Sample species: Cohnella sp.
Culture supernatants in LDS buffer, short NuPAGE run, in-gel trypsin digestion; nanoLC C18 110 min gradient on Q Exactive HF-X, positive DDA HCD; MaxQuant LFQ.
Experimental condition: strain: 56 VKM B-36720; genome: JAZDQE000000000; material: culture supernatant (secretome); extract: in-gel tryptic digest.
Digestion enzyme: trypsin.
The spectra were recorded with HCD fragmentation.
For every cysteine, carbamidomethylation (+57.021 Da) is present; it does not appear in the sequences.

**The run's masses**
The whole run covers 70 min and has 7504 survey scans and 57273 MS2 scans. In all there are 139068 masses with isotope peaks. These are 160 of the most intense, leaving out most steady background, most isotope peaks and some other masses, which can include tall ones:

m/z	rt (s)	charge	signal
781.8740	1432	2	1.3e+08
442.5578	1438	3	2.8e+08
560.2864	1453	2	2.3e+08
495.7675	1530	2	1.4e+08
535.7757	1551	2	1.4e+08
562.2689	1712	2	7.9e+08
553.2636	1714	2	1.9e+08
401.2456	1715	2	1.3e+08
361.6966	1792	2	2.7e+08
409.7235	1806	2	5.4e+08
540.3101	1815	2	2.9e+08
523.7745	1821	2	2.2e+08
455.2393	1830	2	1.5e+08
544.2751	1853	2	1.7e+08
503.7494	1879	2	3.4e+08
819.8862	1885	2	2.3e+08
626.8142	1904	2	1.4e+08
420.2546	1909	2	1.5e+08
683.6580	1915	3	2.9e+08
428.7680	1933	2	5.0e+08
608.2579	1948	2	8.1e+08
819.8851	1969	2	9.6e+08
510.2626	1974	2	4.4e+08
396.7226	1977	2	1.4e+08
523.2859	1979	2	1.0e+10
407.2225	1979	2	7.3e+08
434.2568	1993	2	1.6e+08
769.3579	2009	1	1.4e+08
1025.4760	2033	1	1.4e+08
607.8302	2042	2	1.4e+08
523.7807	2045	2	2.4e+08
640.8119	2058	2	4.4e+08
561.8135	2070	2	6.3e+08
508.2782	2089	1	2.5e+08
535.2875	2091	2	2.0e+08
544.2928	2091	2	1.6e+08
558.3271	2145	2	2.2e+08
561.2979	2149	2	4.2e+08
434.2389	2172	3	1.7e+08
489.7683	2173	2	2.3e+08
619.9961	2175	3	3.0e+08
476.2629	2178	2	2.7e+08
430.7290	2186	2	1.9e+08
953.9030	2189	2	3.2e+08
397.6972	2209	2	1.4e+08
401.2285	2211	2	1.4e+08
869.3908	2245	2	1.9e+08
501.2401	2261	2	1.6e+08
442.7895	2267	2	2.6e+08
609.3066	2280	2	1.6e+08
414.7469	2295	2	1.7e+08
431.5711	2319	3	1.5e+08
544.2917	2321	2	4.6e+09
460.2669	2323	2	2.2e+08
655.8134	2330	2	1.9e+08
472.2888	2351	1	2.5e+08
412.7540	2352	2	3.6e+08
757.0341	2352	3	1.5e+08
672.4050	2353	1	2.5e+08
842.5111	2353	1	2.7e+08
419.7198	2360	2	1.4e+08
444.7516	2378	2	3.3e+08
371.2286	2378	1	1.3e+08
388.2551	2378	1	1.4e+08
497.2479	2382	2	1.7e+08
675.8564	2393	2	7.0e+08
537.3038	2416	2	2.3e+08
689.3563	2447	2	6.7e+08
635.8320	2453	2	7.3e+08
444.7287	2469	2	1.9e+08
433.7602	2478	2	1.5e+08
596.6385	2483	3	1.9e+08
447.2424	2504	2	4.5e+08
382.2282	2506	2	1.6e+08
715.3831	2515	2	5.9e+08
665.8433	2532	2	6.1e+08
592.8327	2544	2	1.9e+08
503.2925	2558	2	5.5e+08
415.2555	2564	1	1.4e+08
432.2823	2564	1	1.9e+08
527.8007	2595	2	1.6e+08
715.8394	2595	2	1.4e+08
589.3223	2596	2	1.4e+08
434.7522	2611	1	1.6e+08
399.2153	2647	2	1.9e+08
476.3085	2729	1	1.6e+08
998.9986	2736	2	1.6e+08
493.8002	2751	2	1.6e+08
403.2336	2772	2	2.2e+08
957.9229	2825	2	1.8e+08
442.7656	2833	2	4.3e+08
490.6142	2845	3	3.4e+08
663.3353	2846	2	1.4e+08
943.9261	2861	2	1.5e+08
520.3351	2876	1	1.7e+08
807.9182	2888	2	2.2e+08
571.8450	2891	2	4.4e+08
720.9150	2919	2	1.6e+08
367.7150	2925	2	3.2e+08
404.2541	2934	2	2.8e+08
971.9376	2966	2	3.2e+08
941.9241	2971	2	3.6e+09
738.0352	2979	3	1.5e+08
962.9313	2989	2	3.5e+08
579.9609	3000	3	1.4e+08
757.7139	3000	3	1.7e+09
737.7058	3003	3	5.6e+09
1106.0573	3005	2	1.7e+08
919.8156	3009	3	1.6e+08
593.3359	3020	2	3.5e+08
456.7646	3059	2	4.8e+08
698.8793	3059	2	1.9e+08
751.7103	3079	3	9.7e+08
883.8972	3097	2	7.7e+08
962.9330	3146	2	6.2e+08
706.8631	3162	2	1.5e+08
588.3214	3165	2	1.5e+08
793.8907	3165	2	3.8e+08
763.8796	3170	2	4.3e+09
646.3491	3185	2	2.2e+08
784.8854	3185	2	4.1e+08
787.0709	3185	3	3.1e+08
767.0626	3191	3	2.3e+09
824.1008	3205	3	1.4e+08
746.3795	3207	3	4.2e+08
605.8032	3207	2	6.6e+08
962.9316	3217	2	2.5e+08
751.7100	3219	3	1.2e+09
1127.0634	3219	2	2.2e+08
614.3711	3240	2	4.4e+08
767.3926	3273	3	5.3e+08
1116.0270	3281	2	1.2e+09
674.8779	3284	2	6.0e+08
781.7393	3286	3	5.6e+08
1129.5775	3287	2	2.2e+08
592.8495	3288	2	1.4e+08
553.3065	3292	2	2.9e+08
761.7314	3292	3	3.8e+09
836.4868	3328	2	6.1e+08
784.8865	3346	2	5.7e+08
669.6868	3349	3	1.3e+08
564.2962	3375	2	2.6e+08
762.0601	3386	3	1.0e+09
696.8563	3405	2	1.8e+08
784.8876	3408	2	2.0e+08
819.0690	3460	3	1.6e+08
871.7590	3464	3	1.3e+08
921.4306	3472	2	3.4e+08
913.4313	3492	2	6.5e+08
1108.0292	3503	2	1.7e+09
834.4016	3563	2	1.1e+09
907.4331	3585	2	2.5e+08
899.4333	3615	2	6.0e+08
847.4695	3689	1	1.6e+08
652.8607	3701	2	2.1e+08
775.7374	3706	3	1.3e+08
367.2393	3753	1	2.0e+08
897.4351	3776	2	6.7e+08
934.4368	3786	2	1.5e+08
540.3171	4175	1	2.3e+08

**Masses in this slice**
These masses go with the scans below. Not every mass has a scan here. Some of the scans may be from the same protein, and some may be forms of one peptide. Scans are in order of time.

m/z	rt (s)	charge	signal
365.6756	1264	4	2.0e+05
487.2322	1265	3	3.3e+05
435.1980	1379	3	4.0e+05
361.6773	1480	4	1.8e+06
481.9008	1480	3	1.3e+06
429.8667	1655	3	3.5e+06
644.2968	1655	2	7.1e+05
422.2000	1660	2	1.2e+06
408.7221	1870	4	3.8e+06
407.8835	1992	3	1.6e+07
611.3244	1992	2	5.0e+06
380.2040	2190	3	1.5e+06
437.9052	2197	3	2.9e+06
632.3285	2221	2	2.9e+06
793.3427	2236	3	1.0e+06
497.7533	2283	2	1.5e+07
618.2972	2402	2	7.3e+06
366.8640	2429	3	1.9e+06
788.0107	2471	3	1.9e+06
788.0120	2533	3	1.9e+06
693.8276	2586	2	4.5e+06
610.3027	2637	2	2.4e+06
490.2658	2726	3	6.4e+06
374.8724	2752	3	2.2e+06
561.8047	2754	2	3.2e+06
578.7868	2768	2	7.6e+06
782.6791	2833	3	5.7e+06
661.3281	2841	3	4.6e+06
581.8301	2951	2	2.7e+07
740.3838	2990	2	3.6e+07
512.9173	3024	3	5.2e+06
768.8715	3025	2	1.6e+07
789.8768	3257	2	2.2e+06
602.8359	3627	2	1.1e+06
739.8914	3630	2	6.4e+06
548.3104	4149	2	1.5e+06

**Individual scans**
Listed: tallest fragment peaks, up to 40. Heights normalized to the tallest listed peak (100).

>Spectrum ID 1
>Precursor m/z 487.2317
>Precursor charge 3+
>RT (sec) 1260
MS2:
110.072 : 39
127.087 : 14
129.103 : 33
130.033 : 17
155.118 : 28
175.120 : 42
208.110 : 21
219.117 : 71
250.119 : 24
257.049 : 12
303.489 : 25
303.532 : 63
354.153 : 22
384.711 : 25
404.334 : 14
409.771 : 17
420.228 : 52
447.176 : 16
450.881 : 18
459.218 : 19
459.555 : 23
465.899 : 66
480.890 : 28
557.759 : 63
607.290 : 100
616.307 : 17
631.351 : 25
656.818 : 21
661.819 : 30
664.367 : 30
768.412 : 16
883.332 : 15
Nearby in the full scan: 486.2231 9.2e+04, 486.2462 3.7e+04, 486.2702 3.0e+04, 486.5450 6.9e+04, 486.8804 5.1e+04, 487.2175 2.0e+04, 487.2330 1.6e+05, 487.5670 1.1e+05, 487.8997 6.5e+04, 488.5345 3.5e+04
Candidate: M(ox)VVCDAHDNVKR
Confidence in the match: 0.99
Also possible: none close
Matched peaks: 607.290 = y10 2+; 219.117 = a2; 465.899 = prec-CH4SO 3+; 557.759 = y9 2+; 420.228 = y7 2+; 175.120 = y1; 110.072 = Imm-H; 631.351 = y5; 384.711 = y6 2+; 656.818 = y11 2+; 768.412 = y6

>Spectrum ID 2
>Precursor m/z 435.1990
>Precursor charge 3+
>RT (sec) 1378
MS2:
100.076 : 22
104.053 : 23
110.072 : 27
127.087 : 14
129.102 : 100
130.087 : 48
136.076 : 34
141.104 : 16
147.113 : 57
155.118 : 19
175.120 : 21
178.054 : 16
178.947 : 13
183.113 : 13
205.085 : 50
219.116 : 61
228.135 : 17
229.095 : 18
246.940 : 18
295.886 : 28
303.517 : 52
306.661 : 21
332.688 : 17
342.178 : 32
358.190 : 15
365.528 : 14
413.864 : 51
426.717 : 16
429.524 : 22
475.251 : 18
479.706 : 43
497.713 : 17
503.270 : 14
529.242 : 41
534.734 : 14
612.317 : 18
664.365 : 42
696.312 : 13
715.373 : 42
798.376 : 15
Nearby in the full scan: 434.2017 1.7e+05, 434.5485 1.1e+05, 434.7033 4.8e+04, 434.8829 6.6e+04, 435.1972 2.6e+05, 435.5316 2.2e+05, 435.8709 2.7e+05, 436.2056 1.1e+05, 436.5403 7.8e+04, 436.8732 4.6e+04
Compared with scan 1, the neutral mass is about 156.10 Da lighter. Shifted by that mass, divided by the ion's charge: scan 1's y5 to 475.251 (y4 here), y6 to 612.317 (y5 here), y6 2+ to 306.661 (y5 2+ here), y7 2+ to 342.178 (y6 2+ here), y9 2+ to 479.706 (y8 2+ here).
Candidate: M(ox)VVCDAHDNVK
Confidence in the match: 0.99
Also possible: none close
Matched peaks: 129.102 = y1-H2O; 219.116 = a2; 147.113 = y1; 413.864 = prec-CH4SO 3+; 130.087 = y1-NH3; 479.706 = y8 2+; 529.242 = y9 2+; 342.178 = y6 2+; 110.072 = Imm-H; 104.053 = Imm-M; 429.524 = prec-NH3 3+; 306.661 = y5 2+; 475.251 = y4; 612.317 = y5; 798.376 = y7; 183.113 = b2-CH4SO

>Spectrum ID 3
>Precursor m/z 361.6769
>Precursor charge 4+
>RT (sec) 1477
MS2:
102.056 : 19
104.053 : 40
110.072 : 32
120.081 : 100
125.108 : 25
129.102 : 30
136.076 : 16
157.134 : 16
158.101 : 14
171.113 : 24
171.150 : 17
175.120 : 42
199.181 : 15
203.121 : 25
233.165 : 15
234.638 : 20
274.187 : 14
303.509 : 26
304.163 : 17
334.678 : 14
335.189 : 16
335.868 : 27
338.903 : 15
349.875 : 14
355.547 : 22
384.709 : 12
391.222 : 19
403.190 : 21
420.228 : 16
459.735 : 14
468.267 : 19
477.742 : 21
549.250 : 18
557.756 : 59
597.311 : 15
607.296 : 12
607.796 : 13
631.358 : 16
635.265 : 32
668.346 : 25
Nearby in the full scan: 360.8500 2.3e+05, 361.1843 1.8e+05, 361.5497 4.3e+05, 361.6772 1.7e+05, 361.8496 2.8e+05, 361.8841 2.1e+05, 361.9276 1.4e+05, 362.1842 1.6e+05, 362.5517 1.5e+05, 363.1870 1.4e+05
Compared with scan 1, this peptide measures about 15.99 Da lighter. Recurring here: that scan's y1, y5, y6 2+, y7 2+, y9 2+ and y10 2+.
Candidate: MVVCDAHDNVKR
Confidence in the match: 0.99
Also possible: none close
Matched peaks: 557.756 = y9 2+; 175.120 = y1; 104.053 = Imm-M; 110.072 = Imm-H; 203.121 = a2; 477.742 = y8 2+; 549.250 = y9-NH3 2+; 631.358 = y5; 420.228 = y7 2+; 607.796 = y10 2+ isotope; 607.296 = y10 2+; 384.709 = y6 2+

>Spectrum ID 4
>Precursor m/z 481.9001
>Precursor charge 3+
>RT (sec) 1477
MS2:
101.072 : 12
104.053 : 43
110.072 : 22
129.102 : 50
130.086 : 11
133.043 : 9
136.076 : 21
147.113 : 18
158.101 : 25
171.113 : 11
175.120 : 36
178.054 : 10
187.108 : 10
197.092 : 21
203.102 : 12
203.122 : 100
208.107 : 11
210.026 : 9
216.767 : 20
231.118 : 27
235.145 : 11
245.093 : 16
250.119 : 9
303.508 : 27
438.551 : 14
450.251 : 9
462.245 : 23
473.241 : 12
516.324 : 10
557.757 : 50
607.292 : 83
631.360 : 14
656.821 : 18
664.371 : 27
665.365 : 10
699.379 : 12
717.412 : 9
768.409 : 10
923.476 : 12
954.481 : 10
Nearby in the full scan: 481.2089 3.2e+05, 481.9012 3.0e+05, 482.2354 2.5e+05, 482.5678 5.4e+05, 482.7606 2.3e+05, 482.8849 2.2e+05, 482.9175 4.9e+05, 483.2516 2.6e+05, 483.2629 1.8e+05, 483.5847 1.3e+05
Same neutral mass as scan 3, in a different charge state and at about the same time. Recurring here: scan 3's y1, y5, y9 2+ and y10 2+.
Candidate: MVVCDAHDNVKR
Confidence in the match: 0.99
Also possible: none close
Matched peaks: 203.122 = a2; 607.292 = y10 2+; 557.757 = y9 2+; 104.053 = Imm-M; 175.120 = y1; 231.118 = b2; 110.072 = Imm-H; 656.821 = y11 2+; 631.360 = y5; 954.481 = y8; 768.409 = y6; 516.324 = y4; 133.043 = Imm-C(cam)

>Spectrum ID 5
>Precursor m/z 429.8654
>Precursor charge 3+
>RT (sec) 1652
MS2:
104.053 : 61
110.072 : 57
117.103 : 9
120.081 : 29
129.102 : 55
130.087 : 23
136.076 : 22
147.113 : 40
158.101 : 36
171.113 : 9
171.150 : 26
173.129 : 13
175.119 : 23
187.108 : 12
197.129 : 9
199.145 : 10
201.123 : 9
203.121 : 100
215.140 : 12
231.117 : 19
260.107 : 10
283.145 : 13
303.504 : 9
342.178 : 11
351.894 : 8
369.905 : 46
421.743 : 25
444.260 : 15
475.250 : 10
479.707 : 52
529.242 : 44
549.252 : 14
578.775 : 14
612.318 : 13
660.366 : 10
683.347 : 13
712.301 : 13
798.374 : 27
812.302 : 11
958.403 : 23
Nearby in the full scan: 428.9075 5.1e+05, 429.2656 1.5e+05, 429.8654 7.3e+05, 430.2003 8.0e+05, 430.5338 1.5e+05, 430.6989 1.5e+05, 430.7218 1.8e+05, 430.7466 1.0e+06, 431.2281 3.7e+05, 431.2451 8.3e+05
Relative to scan 2, this peptide measures about 16.00 Da lighter. Shared peaks include scan 2's y1, y4, y5, y6 2+, y7, y8 2+ and y9 2+.
Candidate: MVVCDAHDNVK
Confidence in the match: 0.99
Also possible: none close
Matched peaks: 203.121 = a2; 104.053 = Imm-M; 110.072 = Imm-H; 129.102 = y1-H2O; 479.707 = y8 2+; 529.242 = y9 2+; 147.113 = y1; 798.374 = y7; 171.150 = VV-CO internal; 130.087 = y1-NH3; 958.403 = y8; 231.117 = b2; 578.775 = y10 2+; 612.318 = y5; 683.347 = y6; 342.178 = y6 2+; 260.107 = VC internal; 475.250 = y4; 199.145 = VV internal

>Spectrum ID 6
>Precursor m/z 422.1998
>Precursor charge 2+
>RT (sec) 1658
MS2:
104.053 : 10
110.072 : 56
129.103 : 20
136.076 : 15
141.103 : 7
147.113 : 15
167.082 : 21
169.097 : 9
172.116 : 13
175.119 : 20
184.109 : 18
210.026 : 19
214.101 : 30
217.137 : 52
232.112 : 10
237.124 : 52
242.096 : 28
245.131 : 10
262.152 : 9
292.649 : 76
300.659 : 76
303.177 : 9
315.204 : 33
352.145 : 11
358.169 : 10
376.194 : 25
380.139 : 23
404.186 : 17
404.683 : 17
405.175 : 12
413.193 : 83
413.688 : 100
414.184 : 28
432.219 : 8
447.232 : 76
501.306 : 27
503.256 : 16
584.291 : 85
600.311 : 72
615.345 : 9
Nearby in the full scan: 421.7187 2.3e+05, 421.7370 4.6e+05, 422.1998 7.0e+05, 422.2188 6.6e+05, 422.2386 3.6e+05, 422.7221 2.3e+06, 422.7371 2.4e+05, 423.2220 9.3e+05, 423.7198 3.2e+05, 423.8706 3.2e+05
Candidate: QMHANSR
Confidence in the match: 0.99
Also possible: none close
Matched peaks: 413.688 = prec-NH3 2+; 584.291 = y5; 413.193 = prec-H2O 2+; 292.649 = y5 2+; 447.232 = y4; 110.072 = Imm-H; 242.096 = b2-H2O; 376.194 = y3; 380.139 = b3-NH3; 175.119 = y1; 104.053 = Imm-M; 232.112 = a2; 358.169 = y6 2+; 262.152 = y2

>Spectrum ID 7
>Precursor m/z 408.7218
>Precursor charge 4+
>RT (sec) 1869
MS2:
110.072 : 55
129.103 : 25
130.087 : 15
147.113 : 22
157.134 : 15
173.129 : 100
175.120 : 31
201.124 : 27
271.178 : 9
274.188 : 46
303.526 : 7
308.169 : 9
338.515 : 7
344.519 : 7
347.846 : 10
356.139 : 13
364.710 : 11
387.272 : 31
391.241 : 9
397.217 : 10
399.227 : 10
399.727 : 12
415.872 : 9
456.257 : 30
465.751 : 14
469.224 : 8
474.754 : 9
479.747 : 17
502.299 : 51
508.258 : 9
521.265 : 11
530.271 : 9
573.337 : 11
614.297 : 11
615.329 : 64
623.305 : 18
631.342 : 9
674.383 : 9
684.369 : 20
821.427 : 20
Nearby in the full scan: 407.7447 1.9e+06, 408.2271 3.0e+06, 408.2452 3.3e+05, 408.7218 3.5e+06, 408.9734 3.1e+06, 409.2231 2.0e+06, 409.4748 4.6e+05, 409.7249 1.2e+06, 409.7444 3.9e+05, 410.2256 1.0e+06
Candidate: LRGELDHHTADIVR
Confidence in the match: 0.99
Also possible: none close
Matched peaks: 110.072 = Imm-H; 502.299 = y4; 274.188 = y2; 175.120 = y1; 387.272 = y3; 456.257 = b4; 821.427 = b7; 684.369 = b6; 623.305 = b11 2+; 479.747 = b8 2+; 465.751 = y8-H2O 2+; 614.297 = b11-H2O 2+; 573.337 = y5; 521.265 = b9-H2O 2+; 397.217 = y7-H2O 2+; 399.227 = ADIV internal; 530.271 = b9 2+; 674.383 = y6; 474.754 = y8 2+; 415.872 = b11 3+

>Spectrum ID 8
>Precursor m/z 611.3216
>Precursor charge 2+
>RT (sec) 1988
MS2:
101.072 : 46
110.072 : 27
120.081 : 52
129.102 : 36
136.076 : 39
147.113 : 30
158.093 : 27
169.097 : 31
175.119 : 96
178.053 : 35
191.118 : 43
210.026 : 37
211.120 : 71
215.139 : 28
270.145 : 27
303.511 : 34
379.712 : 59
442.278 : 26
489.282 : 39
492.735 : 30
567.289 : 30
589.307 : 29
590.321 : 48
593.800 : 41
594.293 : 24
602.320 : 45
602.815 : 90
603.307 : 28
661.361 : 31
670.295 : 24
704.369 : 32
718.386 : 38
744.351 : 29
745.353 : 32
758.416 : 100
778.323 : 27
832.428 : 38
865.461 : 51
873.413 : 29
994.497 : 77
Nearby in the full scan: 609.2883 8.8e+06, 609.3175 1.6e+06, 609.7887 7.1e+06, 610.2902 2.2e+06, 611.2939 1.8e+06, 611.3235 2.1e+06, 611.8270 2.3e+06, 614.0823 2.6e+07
Candidate: AREFSLQNTR
Confidence in the match: 0.99
Also possible: none close
Matched peaks: 175.119 = y1; 602.815 = prec-NH3 2+; 994.497 = y8; 211.120 = b2-NH3; 120.081 = Imm-F; 865.461 = y7; 101.072 = Imm-Q; 602.320 = prec-H2O 2+; 718.386 = y6; 832.428 = b7; 704.369 = b6; 567.289 = y9-NH3 2+; 158.093 = y1-NH3

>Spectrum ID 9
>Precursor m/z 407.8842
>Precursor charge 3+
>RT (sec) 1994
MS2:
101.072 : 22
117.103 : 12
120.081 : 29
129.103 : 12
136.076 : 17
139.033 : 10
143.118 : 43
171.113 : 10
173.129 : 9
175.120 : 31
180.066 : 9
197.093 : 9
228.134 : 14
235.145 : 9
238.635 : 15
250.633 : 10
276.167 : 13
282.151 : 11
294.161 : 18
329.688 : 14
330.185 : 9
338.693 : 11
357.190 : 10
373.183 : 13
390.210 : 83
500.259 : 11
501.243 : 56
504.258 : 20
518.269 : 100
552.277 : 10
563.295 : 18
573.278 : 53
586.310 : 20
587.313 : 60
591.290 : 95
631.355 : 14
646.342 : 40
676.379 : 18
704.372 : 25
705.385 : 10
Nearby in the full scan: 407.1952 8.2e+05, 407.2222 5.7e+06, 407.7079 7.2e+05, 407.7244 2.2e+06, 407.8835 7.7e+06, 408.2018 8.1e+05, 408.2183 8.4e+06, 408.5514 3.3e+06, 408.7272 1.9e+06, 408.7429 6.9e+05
Candidate: AREFSLQNTR
Confidence in the match: 0.99
Also possible: none close
Matched peaks: 518.269 = y4; 591.290 = b5; 390.210 = y3; 501.243 = y4-NH3; 573.278 = b5-H2O; 175.120 = y1; 120.081 = Imm-F; 704.372 = b6; 101.072 = Imm-Q; 504.258 = b4; 676.379 = a6; 563.295 = a5; 631.355 = y5; 276.167 = y2; 373.183 = y3-NH3; 500.259 = y4-H2O; 250.633 = y4-H2O 2+; 357.190 = b3

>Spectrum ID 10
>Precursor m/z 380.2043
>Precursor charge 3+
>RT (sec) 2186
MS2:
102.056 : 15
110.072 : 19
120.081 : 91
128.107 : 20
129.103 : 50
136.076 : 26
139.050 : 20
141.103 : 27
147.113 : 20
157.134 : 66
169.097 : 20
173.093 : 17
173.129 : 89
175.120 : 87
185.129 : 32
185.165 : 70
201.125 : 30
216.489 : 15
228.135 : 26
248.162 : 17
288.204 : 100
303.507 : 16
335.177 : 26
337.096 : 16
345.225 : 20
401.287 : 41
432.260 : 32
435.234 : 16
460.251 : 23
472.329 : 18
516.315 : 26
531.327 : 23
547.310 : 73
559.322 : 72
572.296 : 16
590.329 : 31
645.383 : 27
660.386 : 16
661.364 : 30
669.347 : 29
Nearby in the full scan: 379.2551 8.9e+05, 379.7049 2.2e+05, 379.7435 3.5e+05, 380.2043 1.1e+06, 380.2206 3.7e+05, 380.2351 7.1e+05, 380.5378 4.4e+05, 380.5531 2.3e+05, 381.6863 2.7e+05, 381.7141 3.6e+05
Candidate: FKM(ox)EDAILR
Confidence in the match: 0.99
Also possible: none close
Matched peaks: 288.204 = y2; 120.081 = Imm-F; 175.120 = y1; 401.287 = y3; 472.329 = y4; 102.056 = Imm-E

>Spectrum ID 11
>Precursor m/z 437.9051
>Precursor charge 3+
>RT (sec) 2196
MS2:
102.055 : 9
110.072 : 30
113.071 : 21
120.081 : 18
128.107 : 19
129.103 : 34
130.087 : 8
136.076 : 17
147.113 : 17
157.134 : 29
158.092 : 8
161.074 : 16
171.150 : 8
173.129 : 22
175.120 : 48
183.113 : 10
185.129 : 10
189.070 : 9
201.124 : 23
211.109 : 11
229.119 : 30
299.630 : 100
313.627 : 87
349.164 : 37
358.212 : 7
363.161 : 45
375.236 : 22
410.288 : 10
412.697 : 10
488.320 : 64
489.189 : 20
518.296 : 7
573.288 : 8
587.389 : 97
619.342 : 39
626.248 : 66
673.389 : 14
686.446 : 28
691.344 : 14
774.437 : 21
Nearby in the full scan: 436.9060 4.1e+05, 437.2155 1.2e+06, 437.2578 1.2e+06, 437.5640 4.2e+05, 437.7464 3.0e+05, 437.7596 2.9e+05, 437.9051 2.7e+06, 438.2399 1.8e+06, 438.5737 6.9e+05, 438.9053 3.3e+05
Candidate: GRCDHVVLSLR
Confidence in the match: 0.99
Also possible: none close
Matched peaks: 587.389 = y5; 313.627 = b5 2+; 626.248 = b5; 488.320 = y4; 175.120 = y1; 363.161 = b6 2+; 110.072 = Imm-H; 201.124 = LS internal; 375.236 = y3; 173.129 = LS-CO internal; 489.189 = b4; 412.697 = b7 2+; 183.113 = LS-H2O internal; 158.092 = y1-NH3; 358.212 = y3-NH3

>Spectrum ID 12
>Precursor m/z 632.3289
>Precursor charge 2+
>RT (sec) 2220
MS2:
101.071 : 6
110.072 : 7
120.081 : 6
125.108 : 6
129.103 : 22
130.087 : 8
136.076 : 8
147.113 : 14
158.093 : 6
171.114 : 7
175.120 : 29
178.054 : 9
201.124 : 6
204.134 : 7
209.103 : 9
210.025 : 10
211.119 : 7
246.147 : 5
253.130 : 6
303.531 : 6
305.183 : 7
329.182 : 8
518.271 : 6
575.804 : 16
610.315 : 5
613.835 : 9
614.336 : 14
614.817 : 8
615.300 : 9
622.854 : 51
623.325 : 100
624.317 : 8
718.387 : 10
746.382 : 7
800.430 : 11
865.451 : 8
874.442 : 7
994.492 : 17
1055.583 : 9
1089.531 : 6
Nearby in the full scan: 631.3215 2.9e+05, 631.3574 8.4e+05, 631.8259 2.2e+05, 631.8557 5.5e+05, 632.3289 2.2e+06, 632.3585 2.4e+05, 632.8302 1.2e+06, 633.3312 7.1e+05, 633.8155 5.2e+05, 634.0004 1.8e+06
Relative to scan 9, this peptide measures about 42.01 Da heavier. Recurring here: that scan's y1 and y4. Moved by the same mass: scan 9's b6 to 746.382.
Candidate: (ac)-AREFSLQNTR
Confidence in the match: 0.99
Also possible: none close
Matched peaks: 623.325 = prec-H2O 2+; 175.120 = y1; 994.492 = y8; 575.804 = y9 2+; 614.336 = y5-NH3; 718.387 = y6; 615.300 = b5-H2O; 865.451 = y7; 329.182 = SLQ internal; 746.382 = b6; 874.442 = b7; 101.071 = Imm-Q; 518.271 = y4; 158.093 = y1-NH3; 1089.531 = b9; 253.130 = b2-NH3; 120.081 = Imm-F; 201.124 = SL internal

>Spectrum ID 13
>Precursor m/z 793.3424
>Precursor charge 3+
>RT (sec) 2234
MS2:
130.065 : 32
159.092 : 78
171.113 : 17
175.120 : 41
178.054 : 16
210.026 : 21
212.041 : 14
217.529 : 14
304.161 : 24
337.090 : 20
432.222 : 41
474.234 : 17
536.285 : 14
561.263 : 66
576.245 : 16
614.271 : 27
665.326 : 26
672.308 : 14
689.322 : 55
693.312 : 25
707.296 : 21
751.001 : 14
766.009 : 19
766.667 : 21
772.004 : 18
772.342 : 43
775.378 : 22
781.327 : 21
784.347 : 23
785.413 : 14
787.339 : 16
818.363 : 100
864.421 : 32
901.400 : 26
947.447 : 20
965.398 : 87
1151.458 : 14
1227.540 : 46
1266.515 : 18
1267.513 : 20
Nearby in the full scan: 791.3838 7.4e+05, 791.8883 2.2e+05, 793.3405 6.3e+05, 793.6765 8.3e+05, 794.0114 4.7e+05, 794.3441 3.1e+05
Candidate: IGEVHEGAATM(ox)DWM(ox)EQEQER
Confidence in the match: 0.99
Also possible: none close
Matched peaks: 818.363 = y6; 965.398 = y7; 159.092 = Imm-W; 561.263 = y4; 689.322 = y5; 1227.540 = b12; 772.342 = prec-CH4SO 3+ isotope; 175.120 = y1; 432.222 = y3; 864.421 = b9; 614.271 = b12 2+; 665.326 = b6; 901.400 = y7-CH4SO; 304.161 = y2; 775.378 = b8-H2O; 947.447 = b10-H2O; 1267.513 = y9 isotope; 772.004 = prec-CH4SO 3+; 1266.515 = y9; 474.234 = b10-H2O 2+; 171.113 = b2; 787.339 = prec-H2O 3+; 576.245 = y8 2+; 536.285 = b5

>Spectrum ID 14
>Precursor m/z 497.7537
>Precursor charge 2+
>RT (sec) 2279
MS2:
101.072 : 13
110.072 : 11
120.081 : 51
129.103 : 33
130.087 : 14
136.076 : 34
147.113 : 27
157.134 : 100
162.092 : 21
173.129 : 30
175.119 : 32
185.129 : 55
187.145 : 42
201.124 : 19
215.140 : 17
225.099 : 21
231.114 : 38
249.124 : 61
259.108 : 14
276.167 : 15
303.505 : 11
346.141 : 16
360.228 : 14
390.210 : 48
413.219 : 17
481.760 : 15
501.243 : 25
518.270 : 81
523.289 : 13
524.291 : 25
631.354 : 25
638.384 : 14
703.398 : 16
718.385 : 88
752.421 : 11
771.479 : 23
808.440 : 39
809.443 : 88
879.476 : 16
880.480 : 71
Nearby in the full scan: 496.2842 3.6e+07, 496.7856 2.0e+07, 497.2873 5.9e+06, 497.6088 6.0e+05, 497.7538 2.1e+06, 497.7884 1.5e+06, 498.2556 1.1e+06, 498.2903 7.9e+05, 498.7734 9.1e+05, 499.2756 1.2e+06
Against scan 9, the neutral mass is about 227.14 Da lighter. The peaks in common include that scan's y1, y2, y3, y4 and y5.
Candidate: EFSLQNTR
Confidence in the match: 0.99
Also possible: none close
Matched peaks: 718.385 = y6; 518.270 = y4; 249.124 = a2; 120.081 = Imm-F; 390.210 = y3; 175.119 = y1; 631.354 = y5; 501.243 = y4-NH3; 346.141 = b3-H2O; 276.167 = y2; 259.108 = b2-H2O; 101.072 = Imm-Q

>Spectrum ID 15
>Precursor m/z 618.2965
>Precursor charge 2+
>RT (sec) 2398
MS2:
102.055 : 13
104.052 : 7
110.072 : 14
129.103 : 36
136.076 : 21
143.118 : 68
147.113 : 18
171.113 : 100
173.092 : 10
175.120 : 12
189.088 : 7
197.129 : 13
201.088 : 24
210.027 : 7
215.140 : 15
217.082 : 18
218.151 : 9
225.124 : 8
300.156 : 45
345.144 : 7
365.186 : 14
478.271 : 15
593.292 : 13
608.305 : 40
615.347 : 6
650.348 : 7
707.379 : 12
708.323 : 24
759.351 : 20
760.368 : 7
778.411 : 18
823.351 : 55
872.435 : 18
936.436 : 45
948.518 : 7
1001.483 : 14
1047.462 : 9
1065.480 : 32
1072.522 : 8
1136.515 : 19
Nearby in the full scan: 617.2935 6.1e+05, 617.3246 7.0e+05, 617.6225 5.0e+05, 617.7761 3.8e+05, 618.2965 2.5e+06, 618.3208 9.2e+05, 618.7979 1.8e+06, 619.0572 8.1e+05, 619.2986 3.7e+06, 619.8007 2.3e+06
Candidate: VAELDDDLM(ox)AK
Confidence in the match: 0.99
Also possible: none close
Matched peaks: 171.113 = b2; 143.118 = a2; 823.351 = y7; 300.156 = b3; 936.436 = y8; 129.103 = y1-H2O; 1065.480 = y9; 708.323 = y6; 201.088 = AE internal; 759.351 = y7-CH4SO; 1136.515 = y10; 147.113 = y1; 872.435 = y8-CH4SO; 478.271 = y4; 1001.483 = y9-CH4SO; 365.186 = y3; 102.055 = Imm-E; 593.292 = y5; 173.092 = AE-CO internal; 1047.462 = y9-H2O; 218.151 = y2; 1072.522 = y10-CH4SO; 104.052 = Imm-M

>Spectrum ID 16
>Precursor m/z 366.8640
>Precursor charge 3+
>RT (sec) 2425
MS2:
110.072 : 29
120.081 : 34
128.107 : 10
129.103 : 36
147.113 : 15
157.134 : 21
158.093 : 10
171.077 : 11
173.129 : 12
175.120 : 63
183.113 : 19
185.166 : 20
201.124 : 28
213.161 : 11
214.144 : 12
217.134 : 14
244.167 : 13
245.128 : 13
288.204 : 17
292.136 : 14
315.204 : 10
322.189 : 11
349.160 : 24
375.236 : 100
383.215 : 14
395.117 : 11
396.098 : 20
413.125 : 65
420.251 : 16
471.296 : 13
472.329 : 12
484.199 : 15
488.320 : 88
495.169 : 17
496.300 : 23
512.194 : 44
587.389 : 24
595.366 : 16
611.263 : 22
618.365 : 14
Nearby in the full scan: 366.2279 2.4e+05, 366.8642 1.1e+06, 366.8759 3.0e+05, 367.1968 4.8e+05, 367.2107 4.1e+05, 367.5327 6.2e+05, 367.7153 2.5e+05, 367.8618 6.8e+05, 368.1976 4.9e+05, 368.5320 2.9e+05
Compared with scan 11, this peptide measures about 213.12 Da lighter. The peaks in common include scan 11's y1, y3, y4 and y5. Moved by the same mass: scan 11's b5 to 413.125 (b3 here).
Candidate: CDHVVLSLR
Confidence in the match: 0.99
Also possible: none close
Matched peaks: 375.236 = y3; 488.320 = y4; 413.125 = b3; 175.120 = y1; 512.194 = b4; 110.072 = Imm-H; 201.124 = LS internal; 587.389 = y5; 611.263 = b5; 185.166 = VL-CO internal; 183.113 = LS-H2O internal; 288.204 = y2; 484.199 = a4; 471.296 = y4-NH3; 173.129 = LS-CO internal; 395.117 = b3-H2O; 213.161 = VL internal; 158.093 = y1-NH3

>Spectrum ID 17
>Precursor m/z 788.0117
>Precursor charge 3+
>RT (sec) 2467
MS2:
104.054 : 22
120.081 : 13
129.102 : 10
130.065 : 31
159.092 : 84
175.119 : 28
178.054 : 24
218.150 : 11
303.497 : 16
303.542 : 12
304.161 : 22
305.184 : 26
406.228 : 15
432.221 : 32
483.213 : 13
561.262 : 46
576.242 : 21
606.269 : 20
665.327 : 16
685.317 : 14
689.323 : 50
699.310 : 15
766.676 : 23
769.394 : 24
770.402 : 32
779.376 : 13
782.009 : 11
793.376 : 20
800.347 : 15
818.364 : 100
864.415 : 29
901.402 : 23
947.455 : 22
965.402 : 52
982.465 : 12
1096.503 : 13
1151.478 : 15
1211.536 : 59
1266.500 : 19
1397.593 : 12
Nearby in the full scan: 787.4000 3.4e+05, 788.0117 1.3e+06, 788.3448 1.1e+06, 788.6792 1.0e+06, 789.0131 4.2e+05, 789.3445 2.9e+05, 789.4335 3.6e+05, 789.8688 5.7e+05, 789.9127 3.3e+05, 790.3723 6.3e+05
Relative to scan 13, this peptide measures about 15.99 Da lighter. Shared peaks include that scan's y2, y3, y4, y5, y6, y7, y8 2+ and y9. Shifted by that mass, divided by the ion's charge: scan 13's b12 to 1211.536, b12 2+ to 606.269.
Candidate: IGEVHEGAATMDWM(ox)EQEQER
Confidence in the match: 0.99
Also possible: none close
Matched peaks: 818.364 = y6; 159.092 = Imm-W; 1211.536 = b12; 965.402 = y7; 689.323 = y5; 561.262 = y4; 432.221 = y3; 864.415 = b9; 175.119 = y1; 901.402 = y7-CH4SO; 766.676 = prec-CH4SO 3+; 104.054 = Imm-M; 947.455 = b10-H2O; 304.161 = y2; 576.242 = y8 2+; 606.269 = b12 2+; 793.376 = b8; 1266.500 = y9; 665.327 = b6; 800.347 = y6-H2O; 1151.478 = y8; 699.310 = b13 2+; 483.213 = y7 2+; 1096.503 = b11; 1397.593 = b13; 782.009 = prec-H2O 3+

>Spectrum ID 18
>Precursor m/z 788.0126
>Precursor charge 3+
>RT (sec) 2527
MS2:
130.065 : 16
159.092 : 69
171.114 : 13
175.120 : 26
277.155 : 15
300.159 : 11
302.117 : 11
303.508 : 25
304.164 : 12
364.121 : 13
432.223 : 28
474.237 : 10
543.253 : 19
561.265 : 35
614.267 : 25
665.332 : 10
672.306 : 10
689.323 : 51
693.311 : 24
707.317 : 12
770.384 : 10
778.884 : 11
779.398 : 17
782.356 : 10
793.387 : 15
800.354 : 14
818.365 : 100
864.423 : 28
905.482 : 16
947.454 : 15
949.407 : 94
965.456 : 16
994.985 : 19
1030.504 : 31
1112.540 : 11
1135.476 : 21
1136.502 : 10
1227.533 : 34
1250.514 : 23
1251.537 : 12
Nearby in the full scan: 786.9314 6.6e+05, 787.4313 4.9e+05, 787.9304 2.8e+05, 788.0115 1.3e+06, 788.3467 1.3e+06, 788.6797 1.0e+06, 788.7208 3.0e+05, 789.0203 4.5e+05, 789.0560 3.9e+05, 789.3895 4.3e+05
The same precursor as scan 17. A modification may sit on another residue here, which would move the fragments between the two sites. Shared peaks include scan 17's b8, b9, y1, y2, y3, y4, y5 and y6.
Candidate: IGEVHEGAATM(ox)DWMEQEQER
Confidence in the match: 0.99
Also possible: none close
Matched peaks: 818.365 = y6; 949.407 = y7; 159.092 = Imm-W; 689.323 = y5; 561.265 = y4; 1227.533 = b12; 864.423 = b9; 432.223 = y3; 175.120 = y1; 614.267 = b12 2+; 1250.514 = y9; 1135.476 = y8; 543.253 = y4-H2O; 965.456 = b10; 793.387 = b8; 947.454 = b10-H2O; 800.354 = y6-H2O; 364.121 = TM(ox)D internal; 171.114 = b2; 304.164 = y2; 707.317 = b13 2+; 302.117 = DW internal; 300.159 = b3; 474.237 = b10-H2O 2+; 672.306 = y5-NH3; 665.332 = b6

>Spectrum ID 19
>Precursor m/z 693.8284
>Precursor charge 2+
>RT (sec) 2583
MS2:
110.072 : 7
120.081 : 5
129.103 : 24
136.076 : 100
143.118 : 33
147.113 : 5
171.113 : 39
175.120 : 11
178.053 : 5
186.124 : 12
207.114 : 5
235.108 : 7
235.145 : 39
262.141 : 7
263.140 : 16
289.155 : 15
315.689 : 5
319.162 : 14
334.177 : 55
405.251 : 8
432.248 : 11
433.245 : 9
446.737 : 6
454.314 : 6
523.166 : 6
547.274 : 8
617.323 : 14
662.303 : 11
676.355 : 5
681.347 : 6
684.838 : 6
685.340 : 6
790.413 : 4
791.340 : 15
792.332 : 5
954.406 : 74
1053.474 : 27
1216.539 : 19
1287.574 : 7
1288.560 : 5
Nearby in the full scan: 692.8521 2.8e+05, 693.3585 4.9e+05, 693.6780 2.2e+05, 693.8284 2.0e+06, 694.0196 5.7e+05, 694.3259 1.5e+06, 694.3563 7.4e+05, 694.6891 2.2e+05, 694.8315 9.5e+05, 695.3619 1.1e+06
Candidate: VAYVYEDDLGKD
Confidence in the match: 0.99
Also possible: none close
Matched peaks: 136.076 = Imm-Y; 954.406 = y8; 334.177 = b3; 171.113 = b2; 235.145 = YV-CO internal; 143.118 = a2; 1053.474 = y9; 1216.539 = y10; 263.140 = YV internal; 791.340 = y7; 319.162 = y3; 186.124 = GK internal; 432.248 = y4; 662.303 = y6; 433.245 = b4; 405.251 = a4; 547.274 = y5; 235.108 = AY internal; 262.141 = y2; 1287.574 = y11; 523.166 = YEDD internal; 207.114 = AY-CO internal

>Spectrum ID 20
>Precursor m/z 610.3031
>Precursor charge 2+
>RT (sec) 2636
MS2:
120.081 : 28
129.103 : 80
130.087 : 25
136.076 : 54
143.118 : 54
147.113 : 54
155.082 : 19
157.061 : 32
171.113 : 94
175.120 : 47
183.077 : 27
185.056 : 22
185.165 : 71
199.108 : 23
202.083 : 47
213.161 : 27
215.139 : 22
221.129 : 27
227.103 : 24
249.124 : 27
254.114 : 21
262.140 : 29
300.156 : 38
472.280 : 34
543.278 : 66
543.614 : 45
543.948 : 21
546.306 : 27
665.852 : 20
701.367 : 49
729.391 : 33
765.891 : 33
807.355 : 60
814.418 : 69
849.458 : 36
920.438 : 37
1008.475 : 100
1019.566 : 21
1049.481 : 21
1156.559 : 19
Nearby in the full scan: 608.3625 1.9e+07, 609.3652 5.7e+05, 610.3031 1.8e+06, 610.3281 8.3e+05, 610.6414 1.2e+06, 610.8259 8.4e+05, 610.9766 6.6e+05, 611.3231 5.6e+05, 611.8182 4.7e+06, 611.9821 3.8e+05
Compared with scan 15, the neutral mass is about 15.99 Da lighter. Recurring here: that scan's b2, b3 and y1. Moved by the same mass: scan 15's y7 to 807.355, y8 to 920.438, y9 to 1049.481.
Candidate: VAELDDDLMAK
Confidence in the match: 0.90
Also possible: none close
Matched peaks: 171.113 = b2; 129.103 = y1-H2O; 807.355 = y7; 143.118 = a2; 147.113 = y1; 300.156 = b3; 920.438 = y8; 130.087 = y1-NH3; 1049.481 = y9

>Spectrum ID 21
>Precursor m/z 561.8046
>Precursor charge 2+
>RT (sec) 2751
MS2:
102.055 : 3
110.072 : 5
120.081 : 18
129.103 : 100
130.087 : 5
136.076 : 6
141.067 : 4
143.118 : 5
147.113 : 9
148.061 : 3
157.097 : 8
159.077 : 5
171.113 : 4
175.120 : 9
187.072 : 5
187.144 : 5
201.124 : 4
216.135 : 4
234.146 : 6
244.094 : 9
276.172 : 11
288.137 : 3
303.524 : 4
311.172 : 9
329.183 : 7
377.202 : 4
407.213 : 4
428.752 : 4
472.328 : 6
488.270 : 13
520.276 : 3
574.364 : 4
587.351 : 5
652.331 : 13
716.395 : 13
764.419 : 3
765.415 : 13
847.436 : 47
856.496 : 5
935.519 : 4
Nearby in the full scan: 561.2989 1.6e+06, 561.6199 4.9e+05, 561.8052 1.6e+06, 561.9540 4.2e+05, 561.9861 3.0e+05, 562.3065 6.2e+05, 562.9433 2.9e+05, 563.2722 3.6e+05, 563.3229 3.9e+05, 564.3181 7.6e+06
Candidate: FKMEDAILR
Confidence in the match: 0.99
Also possible: none close
Matched peaks: 847.436 = y7; 120.081 = Imm-F; 716.395 = y6; 488.270 = y8 2+; 276.172 = b2; 175.120 = y1; 472.328 = y4; 587.351 = y5; 407.213 = b3; 102.055 = Imm-E

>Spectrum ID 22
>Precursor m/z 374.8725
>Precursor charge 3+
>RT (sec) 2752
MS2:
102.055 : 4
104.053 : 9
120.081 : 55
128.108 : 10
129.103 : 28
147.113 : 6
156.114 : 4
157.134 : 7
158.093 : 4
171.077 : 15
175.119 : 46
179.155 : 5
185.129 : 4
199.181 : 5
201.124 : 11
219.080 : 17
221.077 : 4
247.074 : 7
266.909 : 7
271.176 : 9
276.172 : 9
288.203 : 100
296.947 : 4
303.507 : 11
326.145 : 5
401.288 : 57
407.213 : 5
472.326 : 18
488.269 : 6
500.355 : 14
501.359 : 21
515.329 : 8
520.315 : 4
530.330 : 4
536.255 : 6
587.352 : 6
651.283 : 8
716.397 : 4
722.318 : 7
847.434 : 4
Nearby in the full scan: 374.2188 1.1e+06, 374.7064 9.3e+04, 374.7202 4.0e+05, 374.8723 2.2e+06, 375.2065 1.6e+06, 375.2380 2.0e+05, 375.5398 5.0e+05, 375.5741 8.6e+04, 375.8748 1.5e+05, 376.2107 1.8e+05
Same neutral mass as scan 21, in a different charge state and at about the same time. Recurring here: scan 21's b2, b3, y1, y4, y5, y6, y7 and y8 2+.
Candidate: FKMEDAILR
Confidence in the match: 0.99
Also possible: none close
Matched peaks: 288.203 = y2; 401.288 = y3; 120.081 = Imm-F; 175.119 = y1; 472.326 = y4; 104.053 = Imm-M; 271.176 = y2-NH3; 276.172 = b2; 651.283 = b5; 157.134 = AI-CO internal; 722.318 = b6; 536.255 = b4; 488.269 = y8 2+; 587.352 = y5; 407.213 = b3; 326.145 = b5 2+; 102.055 = Imm-E; 847.434 = y7; 158.093 = y1-NH3; 716.397 = y6; 185.129 = AI internal

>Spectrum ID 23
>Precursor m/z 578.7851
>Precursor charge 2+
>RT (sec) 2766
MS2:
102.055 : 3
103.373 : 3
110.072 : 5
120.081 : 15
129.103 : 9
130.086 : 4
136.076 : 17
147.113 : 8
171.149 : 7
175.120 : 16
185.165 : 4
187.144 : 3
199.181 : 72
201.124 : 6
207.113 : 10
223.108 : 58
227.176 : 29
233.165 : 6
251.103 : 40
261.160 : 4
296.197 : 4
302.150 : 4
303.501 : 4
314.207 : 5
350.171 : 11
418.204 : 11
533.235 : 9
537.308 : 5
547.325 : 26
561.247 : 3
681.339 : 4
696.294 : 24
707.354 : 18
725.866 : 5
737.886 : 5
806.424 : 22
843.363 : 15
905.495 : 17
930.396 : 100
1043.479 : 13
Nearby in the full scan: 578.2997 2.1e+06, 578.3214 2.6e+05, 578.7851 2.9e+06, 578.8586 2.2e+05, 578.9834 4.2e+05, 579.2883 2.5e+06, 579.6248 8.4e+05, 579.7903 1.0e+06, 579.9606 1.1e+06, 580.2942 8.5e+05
Candidate: ILSFYDNER
Confidence in the match: 0.99
Also possible: none close
Matched peaks: 930.396 = y7; 199.181 = a2; 227.176 = b2; 696.294 = y5; 136.076 = Imm-Y; 175.120 = y1; 843.363 = y6; 120.081 = Imm-F; 1043.479 = y8; 418.204 = y3; 533.235 = y4; 201.124 = LS internal; 314.207 = b3; 296.197 = b3-H2O; 102.055 = Imm-E

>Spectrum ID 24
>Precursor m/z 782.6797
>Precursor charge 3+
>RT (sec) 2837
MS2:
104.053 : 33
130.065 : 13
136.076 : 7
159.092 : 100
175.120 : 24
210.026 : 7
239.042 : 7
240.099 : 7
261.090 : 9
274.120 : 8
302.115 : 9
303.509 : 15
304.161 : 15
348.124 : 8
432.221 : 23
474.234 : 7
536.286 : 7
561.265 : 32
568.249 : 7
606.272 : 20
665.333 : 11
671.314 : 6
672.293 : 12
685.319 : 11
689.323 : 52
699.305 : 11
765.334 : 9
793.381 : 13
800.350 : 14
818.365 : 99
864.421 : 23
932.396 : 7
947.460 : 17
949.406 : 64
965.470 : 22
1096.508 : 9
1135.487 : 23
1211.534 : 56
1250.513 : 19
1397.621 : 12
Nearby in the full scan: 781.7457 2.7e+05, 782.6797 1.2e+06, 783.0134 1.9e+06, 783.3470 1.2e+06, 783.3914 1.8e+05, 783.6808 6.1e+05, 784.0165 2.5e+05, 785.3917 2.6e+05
Relative to scan 17, the neutral mass is about 16.00 Da lighter. Shared peaks include scan 17's b13, b13 2+, y1, y2, y3, y4, y5 and y6. Moved by the same mass, divided by the ion's charge: that scan's y7 to 949.406, y8 to 1135.487, y8 2+ to 568.249, y9 to 1250.513.
Candidate: IGEVHEGAATMDWMEQEQER
Confidence in the match: 0.99
Also possible: none close
Matched peaks: 159.092 = Imm-W; 818.365 = y6; 949.406 = y7; 1211.534 = b12; 689.323 = y5; 104.053 = Imm-M; 561.265 = y4; 175.120 = y1; 432.221 = y3; 1135.487 = y8; 864.421 = b9; 965.470 = b10; 606.272 = b12 2+; 1250.513 = y9; 947.460 = b10-H2O; 304.161 = y2; 800.350 = y6-H2O; 793.381 = b8; 1397.621 = b13; 672.293 = y5-NH3; 665.333 = b6; 699.305 = b13 2+; 261.090 = ME internal; 302.115 = DW internal; 1096.508 = b11; 348.124 = TMD internal; 274.120 = DW-CO internal; 536.286 = b5; 474.234 = b10-H2O 2+; 568.249 = y8 2+; 671.314 = y5-H2O

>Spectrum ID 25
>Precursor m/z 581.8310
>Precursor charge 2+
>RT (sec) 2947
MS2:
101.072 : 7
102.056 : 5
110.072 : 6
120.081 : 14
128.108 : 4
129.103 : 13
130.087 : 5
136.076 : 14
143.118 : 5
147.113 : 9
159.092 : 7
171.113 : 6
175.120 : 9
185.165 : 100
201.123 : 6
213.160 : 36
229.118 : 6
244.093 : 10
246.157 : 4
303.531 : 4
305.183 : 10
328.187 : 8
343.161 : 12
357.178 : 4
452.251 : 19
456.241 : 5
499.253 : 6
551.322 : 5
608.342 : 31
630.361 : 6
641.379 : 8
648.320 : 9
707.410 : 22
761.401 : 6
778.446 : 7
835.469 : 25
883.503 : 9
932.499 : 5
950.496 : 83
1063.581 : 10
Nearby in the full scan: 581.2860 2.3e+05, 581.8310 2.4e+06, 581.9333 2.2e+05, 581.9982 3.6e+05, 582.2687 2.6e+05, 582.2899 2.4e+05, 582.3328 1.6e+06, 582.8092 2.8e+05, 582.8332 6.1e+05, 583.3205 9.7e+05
Candidate: VLDGAVGVFSAK
Confidence in the match: 0.99
Also possible: none close
Matched peaks: 185.165 = a2; 950.496 = y10; 213.160 = b2; 608.342 = y6; 835.469 = y9; 707.410 = y7; 452.251 = y4; 120.081 = Imm-F; 129.103 = y1-H2O; 343.161 = DGAV internal; 244.093 = DGA internal; 1063.581 = y11; 305.183 = y3; 147.113 = y1; 328.187 = b3; 778.446 = y8; 229.118 = LD internal; 201.123 = y2-NH3; 171.113 = AV internal; 143.118 = AV-CO internal; 551.322 = y5; 130.087 = y1-NH3; 357.178 = LDGA internal

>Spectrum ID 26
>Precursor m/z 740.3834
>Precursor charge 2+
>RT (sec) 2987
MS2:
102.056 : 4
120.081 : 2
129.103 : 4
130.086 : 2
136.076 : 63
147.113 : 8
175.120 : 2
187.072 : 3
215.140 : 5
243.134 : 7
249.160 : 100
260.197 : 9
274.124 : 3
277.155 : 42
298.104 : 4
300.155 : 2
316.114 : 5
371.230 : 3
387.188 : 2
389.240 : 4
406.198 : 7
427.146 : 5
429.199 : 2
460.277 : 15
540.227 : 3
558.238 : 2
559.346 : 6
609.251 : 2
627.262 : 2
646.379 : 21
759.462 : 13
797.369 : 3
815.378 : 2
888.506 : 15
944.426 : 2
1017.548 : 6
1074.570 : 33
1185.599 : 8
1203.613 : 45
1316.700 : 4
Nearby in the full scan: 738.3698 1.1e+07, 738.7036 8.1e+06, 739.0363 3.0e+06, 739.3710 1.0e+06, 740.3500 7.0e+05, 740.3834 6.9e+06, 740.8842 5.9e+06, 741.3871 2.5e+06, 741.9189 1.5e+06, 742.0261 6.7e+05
Candidate: YLEGEELSVAEIK
Confidence in the match: 0.99
Also possible: none close
Matched peaks: 249.160 = a2; 136.076 = Imm-Y; 1203.613 = y11; 277.155 = b2; 1074.570 = y10; 646.379 = y6; 460.277 = y4; 888.506 = y8; 759.462 = y7; 260.197 = y2; 147.113 = y1; 1185.599 = y11-H2O; 243.134 = LE internal; 406.198 = b3; 559.346 = y5; 1017.548 = y9; 316.114 = EGE internal; 215.140 = LE-CO internal; 129.103 = y1-H2O; 389.240 = y3; 102.056 = Imm-E; 298.104 = EGE-H2O internal; 1316.700 = y12; 371.230 = y3-H2O; 187.072 = EG internal; 300.155 = LEG internal; 387.188 = SVAE internal; 429.199 = LEGE internal; 130.086 = y1-NH3

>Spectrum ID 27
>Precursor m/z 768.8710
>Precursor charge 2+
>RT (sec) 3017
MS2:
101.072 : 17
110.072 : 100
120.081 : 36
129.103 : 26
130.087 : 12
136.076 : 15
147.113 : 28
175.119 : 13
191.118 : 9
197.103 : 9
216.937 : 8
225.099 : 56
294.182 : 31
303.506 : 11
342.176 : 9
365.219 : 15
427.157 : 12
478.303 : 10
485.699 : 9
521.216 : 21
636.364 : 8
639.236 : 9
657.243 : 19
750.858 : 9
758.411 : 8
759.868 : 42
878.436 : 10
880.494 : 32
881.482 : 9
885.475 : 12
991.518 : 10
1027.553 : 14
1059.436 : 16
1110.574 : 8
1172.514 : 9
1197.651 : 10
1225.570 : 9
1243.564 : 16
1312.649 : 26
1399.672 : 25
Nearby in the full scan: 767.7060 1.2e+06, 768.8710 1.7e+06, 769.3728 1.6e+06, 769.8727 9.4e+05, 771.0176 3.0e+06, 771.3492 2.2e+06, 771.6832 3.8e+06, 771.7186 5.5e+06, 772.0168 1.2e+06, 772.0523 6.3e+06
Candidate: HSSDTEPFSALAFK
Confidence in the match: 0.99
Also possible: none close
Matched peaks: 110.072 = Imm-H; 225.099 = b2; 759.868 = prec-H2O 2+; 120.081 = Imm-F; 880.494 = y8; 294.182 = y2; 147.113 = y1; 1312.649 = y12; 129.103 = y1-H2O; 1399.672 = y13; 521.216 = b10-H2O 2+; 657.243 = b6; 1059.436 = b10; 1243.564 = b12; 365.219 = y3; 130.087 = y1-NH3; 427.157 = b4; 478.303 = y4; 991.518 = y9-H2O; 639.236 = b6-H2O; 485.699 = b9-H2O 2+; 1172.514 = b11; 1225.570 = b12-H2O; 197.103 = a2; 636.364 = y6; 1110.574 = y10

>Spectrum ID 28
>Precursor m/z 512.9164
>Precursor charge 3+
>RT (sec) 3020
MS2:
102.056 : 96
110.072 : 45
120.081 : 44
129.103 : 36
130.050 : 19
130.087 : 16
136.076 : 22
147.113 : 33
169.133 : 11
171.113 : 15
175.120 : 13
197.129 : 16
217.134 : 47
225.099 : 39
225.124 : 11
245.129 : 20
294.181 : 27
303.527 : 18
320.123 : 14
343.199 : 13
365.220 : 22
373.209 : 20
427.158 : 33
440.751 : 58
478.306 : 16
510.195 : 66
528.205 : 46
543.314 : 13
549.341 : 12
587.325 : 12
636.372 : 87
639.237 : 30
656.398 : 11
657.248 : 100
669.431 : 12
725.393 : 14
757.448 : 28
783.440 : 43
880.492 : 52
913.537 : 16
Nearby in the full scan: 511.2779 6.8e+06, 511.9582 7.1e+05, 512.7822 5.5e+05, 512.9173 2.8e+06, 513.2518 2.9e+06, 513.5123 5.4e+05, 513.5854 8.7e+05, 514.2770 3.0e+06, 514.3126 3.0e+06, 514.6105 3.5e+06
Same neutral mass as scan 27, at another charge and at about the same time. Recurring here: scan 27's b4, b6, y1, y2, y3, y4, y6 and y8.
Candidate: HSSDTEPFSALAFK
Confidence in the match: 0.99
Also possible: none close
Matched peaks: 657.248 = b6; 102.056 = Imm-E; 636.372 = y6; 510.195 = b5-H2O; 440.751 = y8 2+; 880.492 = y8; 217.134 = PF-CO internal; 528.205 = b5; 110.072 = Imm-H; 120.081 = Imm-F; 783.440 = y7; 225.099 = b2; 129.103 = y1-H2O; 147.113 = y1; 427.158 = b4; 639.237 = b6-H2O; 294.181 = y2; 365.220 = y3; 245.129 = PF internal; 478.306 = y4; 130.087 = y1-NH3; 320.123 = b6-H2O 2+; 343.199 = SALA internal; 549.341 = y5

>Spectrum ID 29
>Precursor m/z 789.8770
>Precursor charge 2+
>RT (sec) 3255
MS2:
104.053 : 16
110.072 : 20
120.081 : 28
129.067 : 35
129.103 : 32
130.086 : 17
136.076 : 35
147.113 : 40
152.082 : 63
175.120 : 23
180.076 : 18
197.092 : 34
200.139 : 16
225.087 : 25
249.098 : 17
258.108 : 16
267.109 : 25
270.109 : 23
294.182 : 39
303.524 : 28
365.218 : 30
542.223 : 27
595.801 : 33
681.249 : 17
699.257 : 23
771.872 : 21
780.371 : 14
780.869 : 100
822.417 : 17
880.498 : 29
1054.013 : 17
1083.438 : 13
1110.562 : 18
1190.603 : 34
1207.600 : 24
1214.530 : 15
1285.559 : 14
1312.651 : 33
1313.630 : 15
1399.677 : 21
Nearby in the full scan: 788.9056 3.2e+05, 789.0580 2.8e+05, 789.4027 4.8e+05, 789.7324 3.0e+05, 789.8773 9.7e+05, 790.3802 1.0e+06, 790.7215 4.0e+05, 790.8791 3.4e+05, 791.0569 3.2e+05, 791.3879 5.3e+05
Against scan 27, this peptide measures about 42.01 Da heavier. The peaks in common include scan 27's y1, y2, y3, y8, y12 and y13. Moved by the same mass: that scan's b2 to 267.109, b6 to 699.257, b11 to 1214.530, b12 to 1285.559.
Candidate: (ac)-HSSDTEPFSALAFK
Confidence in the match: 0.75
Also possible: none close
Matched peaks: 780.869 = prec-H2O 2+; 152.082 = a1; 147.113 = y1; 294.182 = y2; 1312.651 = y12; 129.103 = y1-H2O; 365.218 = y3; 880.498 = y8; 120.081 = Imm-F; 542.223 = b10-H2O 2+; 267.109 = b2; 1207.600 = y11-H2O; 699.257 = b6; 1399.677 = y13; 110.072 = Imm-H; 180.076 = b1; 249.098 = b2-H2O; 130.086 = y1-NH3; 681.249 = b6-H2O; 1214.530 = b11; 1285.559 = b12; 1083.438 = b10-H2O

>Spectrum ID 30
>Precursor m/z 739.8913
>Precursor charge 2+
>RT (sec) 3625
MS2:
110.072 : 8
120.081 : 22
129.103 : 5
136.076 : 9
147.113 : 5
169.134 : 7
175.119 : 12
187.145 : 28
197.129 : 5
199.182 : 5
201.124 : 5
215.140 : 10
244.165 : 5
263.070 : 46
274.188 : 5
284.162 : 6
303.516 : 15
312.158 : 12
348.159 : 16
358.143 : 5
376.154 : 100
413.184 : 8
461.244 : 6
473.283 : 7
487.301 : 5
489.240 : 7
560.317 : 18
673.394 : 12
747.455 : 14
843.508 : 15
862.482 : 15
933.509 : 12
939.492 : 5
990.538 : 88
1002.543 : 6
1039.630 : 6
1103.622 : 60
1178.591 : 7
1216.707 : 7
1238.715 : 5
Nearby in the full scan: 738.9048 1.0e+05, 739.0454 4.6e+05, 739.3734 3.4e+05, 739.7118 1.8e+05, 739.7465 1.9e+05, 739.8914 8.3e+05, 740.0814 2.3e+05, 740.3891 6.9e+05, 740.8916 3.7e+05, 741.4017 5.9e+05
Candidate: M(ox)DIIGADFLNVVR
Confidence in the match: 0.99
Also possible: none close
Matched peaks: 376.154 = b3; 990.538 = y9; 1103.622 = y10; 263.070 = b2; 120.081 = Imm-F; 348.159 = a3; 862.482 = y7; 747.455 = y6; 312.158 = b3-CH4SO; 933.509 = y8; 175.119 = y1; 1216.707 = y11; 489.240 = b4; 461.244 = a4; 487.301 = y4; 358.143 = b3-H2O; 274.188 = y2

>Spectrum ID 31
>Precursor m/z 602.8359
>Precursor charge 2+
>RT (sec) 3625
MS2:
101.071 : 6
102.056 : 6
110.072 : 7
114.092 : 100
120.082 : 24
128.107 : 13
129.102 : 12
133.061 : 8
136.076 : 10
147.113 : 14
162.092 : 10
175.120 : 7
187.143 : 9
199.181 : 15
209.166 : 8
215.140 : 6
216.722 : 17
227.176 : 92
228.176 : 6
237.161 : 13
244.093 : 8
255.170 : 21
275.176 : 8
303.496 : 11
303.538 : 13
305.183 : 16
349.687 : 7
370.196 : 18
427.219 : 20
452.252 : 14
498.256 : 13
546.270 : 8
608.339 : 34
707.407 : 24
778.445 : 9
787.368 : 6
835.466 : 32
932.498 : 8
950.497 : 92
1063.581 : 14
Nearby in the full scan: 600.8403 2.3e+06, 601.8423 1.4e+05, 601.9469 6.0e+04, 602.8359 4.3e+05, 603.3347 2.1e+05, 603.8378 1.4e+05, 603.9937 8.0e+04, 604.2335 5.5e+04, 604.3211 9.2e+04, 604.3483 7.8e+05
Compared with scan 25, this peptide measures about 42.01 Da heavier. Shared peaks include that scan's y3, y4, y6, y7, y8, y9, y10 and y11. Shifted by that mass: that scan's b2 to 255.170, b3 to 370.196.
Candidate: (ac)-VLDGAVGVFSAK
Confidence in the match: 0.85
Also possible: none close
Matched peaks: 114.092 = a1; 227.176 = a2; 950.497 = y10; 608.339 = y6; 835.466 = y9; 707.407 = y7; 120.082 = Imm-F; 255.170 = b2; 427.219 = b4; 370.196 = b3; 305.183 = y3; 1063.581 = y11; 452.252 = y4; 147.113 = y1; 498.256 = b5; 237.161 = b2-H2O; 129.102 = y1-H2O; 778.445 = y8; 244.093 = DGA internal

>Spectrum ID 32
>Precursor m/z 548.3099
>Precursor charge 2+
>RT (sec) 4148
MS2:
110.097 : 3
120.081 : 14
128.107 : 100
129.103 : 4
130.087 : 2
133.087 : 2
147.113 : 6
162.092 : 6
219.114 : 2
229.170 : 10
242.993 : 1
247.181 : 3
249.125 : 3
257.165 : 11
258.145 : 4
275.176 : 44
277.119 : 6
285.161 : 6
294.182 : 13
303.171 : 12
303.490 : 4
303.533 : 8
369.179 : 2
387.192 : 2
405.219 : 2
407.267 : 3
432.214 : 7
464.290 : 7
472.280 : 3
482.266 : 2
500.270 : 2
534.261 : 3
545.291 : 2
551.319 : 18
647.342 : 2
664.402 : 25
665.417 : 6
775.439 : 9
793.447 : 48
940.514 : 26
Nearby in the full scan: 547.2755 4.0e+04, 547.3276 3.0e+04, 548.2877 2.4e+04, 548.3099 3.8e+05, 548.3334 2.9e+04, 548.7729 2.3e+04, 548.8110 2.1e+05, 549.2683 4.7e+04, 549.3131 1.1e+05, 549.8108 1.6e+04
Candidate: (ac)-LFELSGLFK
Confidence in the match: 0.80
Also possible: none close
Matched peaks: 128.107 = a1; 793.447 = y7; 275.176 = a2; 940.514 = y8; 664.402 = y6; 551.319 = y5; 120.081 = Imm-F; 294.182 = y2; 303.171 = b2; 775.439 = y7-H2O; 432.214 = b3; 464.290 = y4; 277.119 = FE internal; 285.161 = b2-H2O; 147.113 = y1; 258.145 = LSG internal; 129.103 = y1-H2O; 407.267 = y3; 249.125 = FE-CO internal; 130.087 = y1-NH3

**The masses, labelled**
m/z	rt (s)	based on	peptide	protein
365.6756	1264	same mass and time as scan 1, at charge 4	M(ox)VVCDAHDNVKR	spoIIAA
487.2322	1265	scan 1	M(ox)VVCDAHDNVKR	spoIIAA
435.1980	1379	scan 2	M(ox)VVCDAHDNVK	spoIIAA
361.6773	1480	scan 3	MVVCDAHDNVKR	spoIIAA
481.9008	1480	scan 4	MVVCDAHDNVKR	spoIIAA
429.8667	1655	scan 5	MVVCDAHDNVK	spoIIAA
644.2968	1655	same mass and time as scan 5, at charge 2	MVVCDAHDNVK	spoIIAA
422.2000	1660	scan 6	QMHANSR	fusA
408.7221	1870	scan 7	LRGELDHHTADIVR	spoIIAA
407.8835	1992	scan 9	AREFSLQNTR	fusA
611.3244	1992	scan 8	AREFSLQNTR	fusA
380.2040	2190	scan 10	FKM(ox)EDAILR	spoIIAA
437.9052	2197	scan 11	GRCDHVVLSLR	spoIIAA
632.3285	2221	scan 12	(ac)-AREFSLQNTR	fusA
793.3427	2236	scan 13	IGEVHEGAATM(ox)DWM(ox)EQEQER	fusA
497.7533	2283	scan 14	EFSLQNTR	fusA
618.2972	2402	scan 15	VAELDDDLM(ox)AK	fusA
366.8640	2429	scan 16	CDHVVLSLR	spoIIAA
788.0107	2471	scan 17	IGEVHEGAATMDWM(ox)EQEQER	fusA
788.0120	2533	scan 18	IGEVHEGAATM(ox)DWMEQEQER	fusA
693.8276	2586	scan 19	VAYVYEDDLGKD	fusA
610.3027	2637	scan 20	VAELDDDLMAK	fusA
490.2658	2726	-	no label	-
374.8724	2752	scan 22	FKMEDAILR	spoIIAA
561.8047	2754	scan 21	FKMEDAILR	spoIIAA
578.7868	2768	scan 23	ILSFYDNER	spoIIAA
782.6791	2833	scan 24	IGEVHEGAATMDWMEQEQER	fusA
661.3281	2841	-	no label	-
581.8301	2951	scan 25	VLDGAVGVFSAK	fusA
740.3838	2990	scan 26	YLEGEELSVAEIK	fusA
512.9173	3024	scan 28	HSSDTEPFSALAFK	fusA
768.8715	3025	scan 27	HSSDTEPFSALAFK	fusA
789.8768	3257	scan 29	(ac)-HSSDTEPFSALAFK (uncertain)	fusA, if the peptide is right
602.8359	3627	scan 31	(ac)-VLDGAVGVFSAK	fusA
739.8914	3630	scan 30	M(ox)DIIGADFLNVVR	fusA
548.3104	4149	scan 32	(ac)-LFELSGLFK (uncertain)	spoIIAA, if the peptide is right

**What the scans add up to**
- Scans 1, 2, 3, 4, 5, 7, 10, 11, 16, 21, 22 and 23: 7 peptides of Anti-sigma F factor antagonist (spoIIAA, A0ABT6TF16, Cohnella hashimotonis). These scans cover residues 18-51, 78-89 and 99-107 of its 117 residues. Scan 32 may belong here too.
- Scans 6, 8, 9, 12, 13, 14, 15, 17, 18, 19, 20, 24, 25, 26, 27, 28, 30 and 31: 10 peptides of Elongation factor G (fusA, A0ABT6T972, Cohnella hashimotonis). These scans cover residues 2-11, 40-59, 98-109, 137-149, 182-193, 218-241, 300-313 and 355-361 of its 691 residues. Scan 29 may belong here too.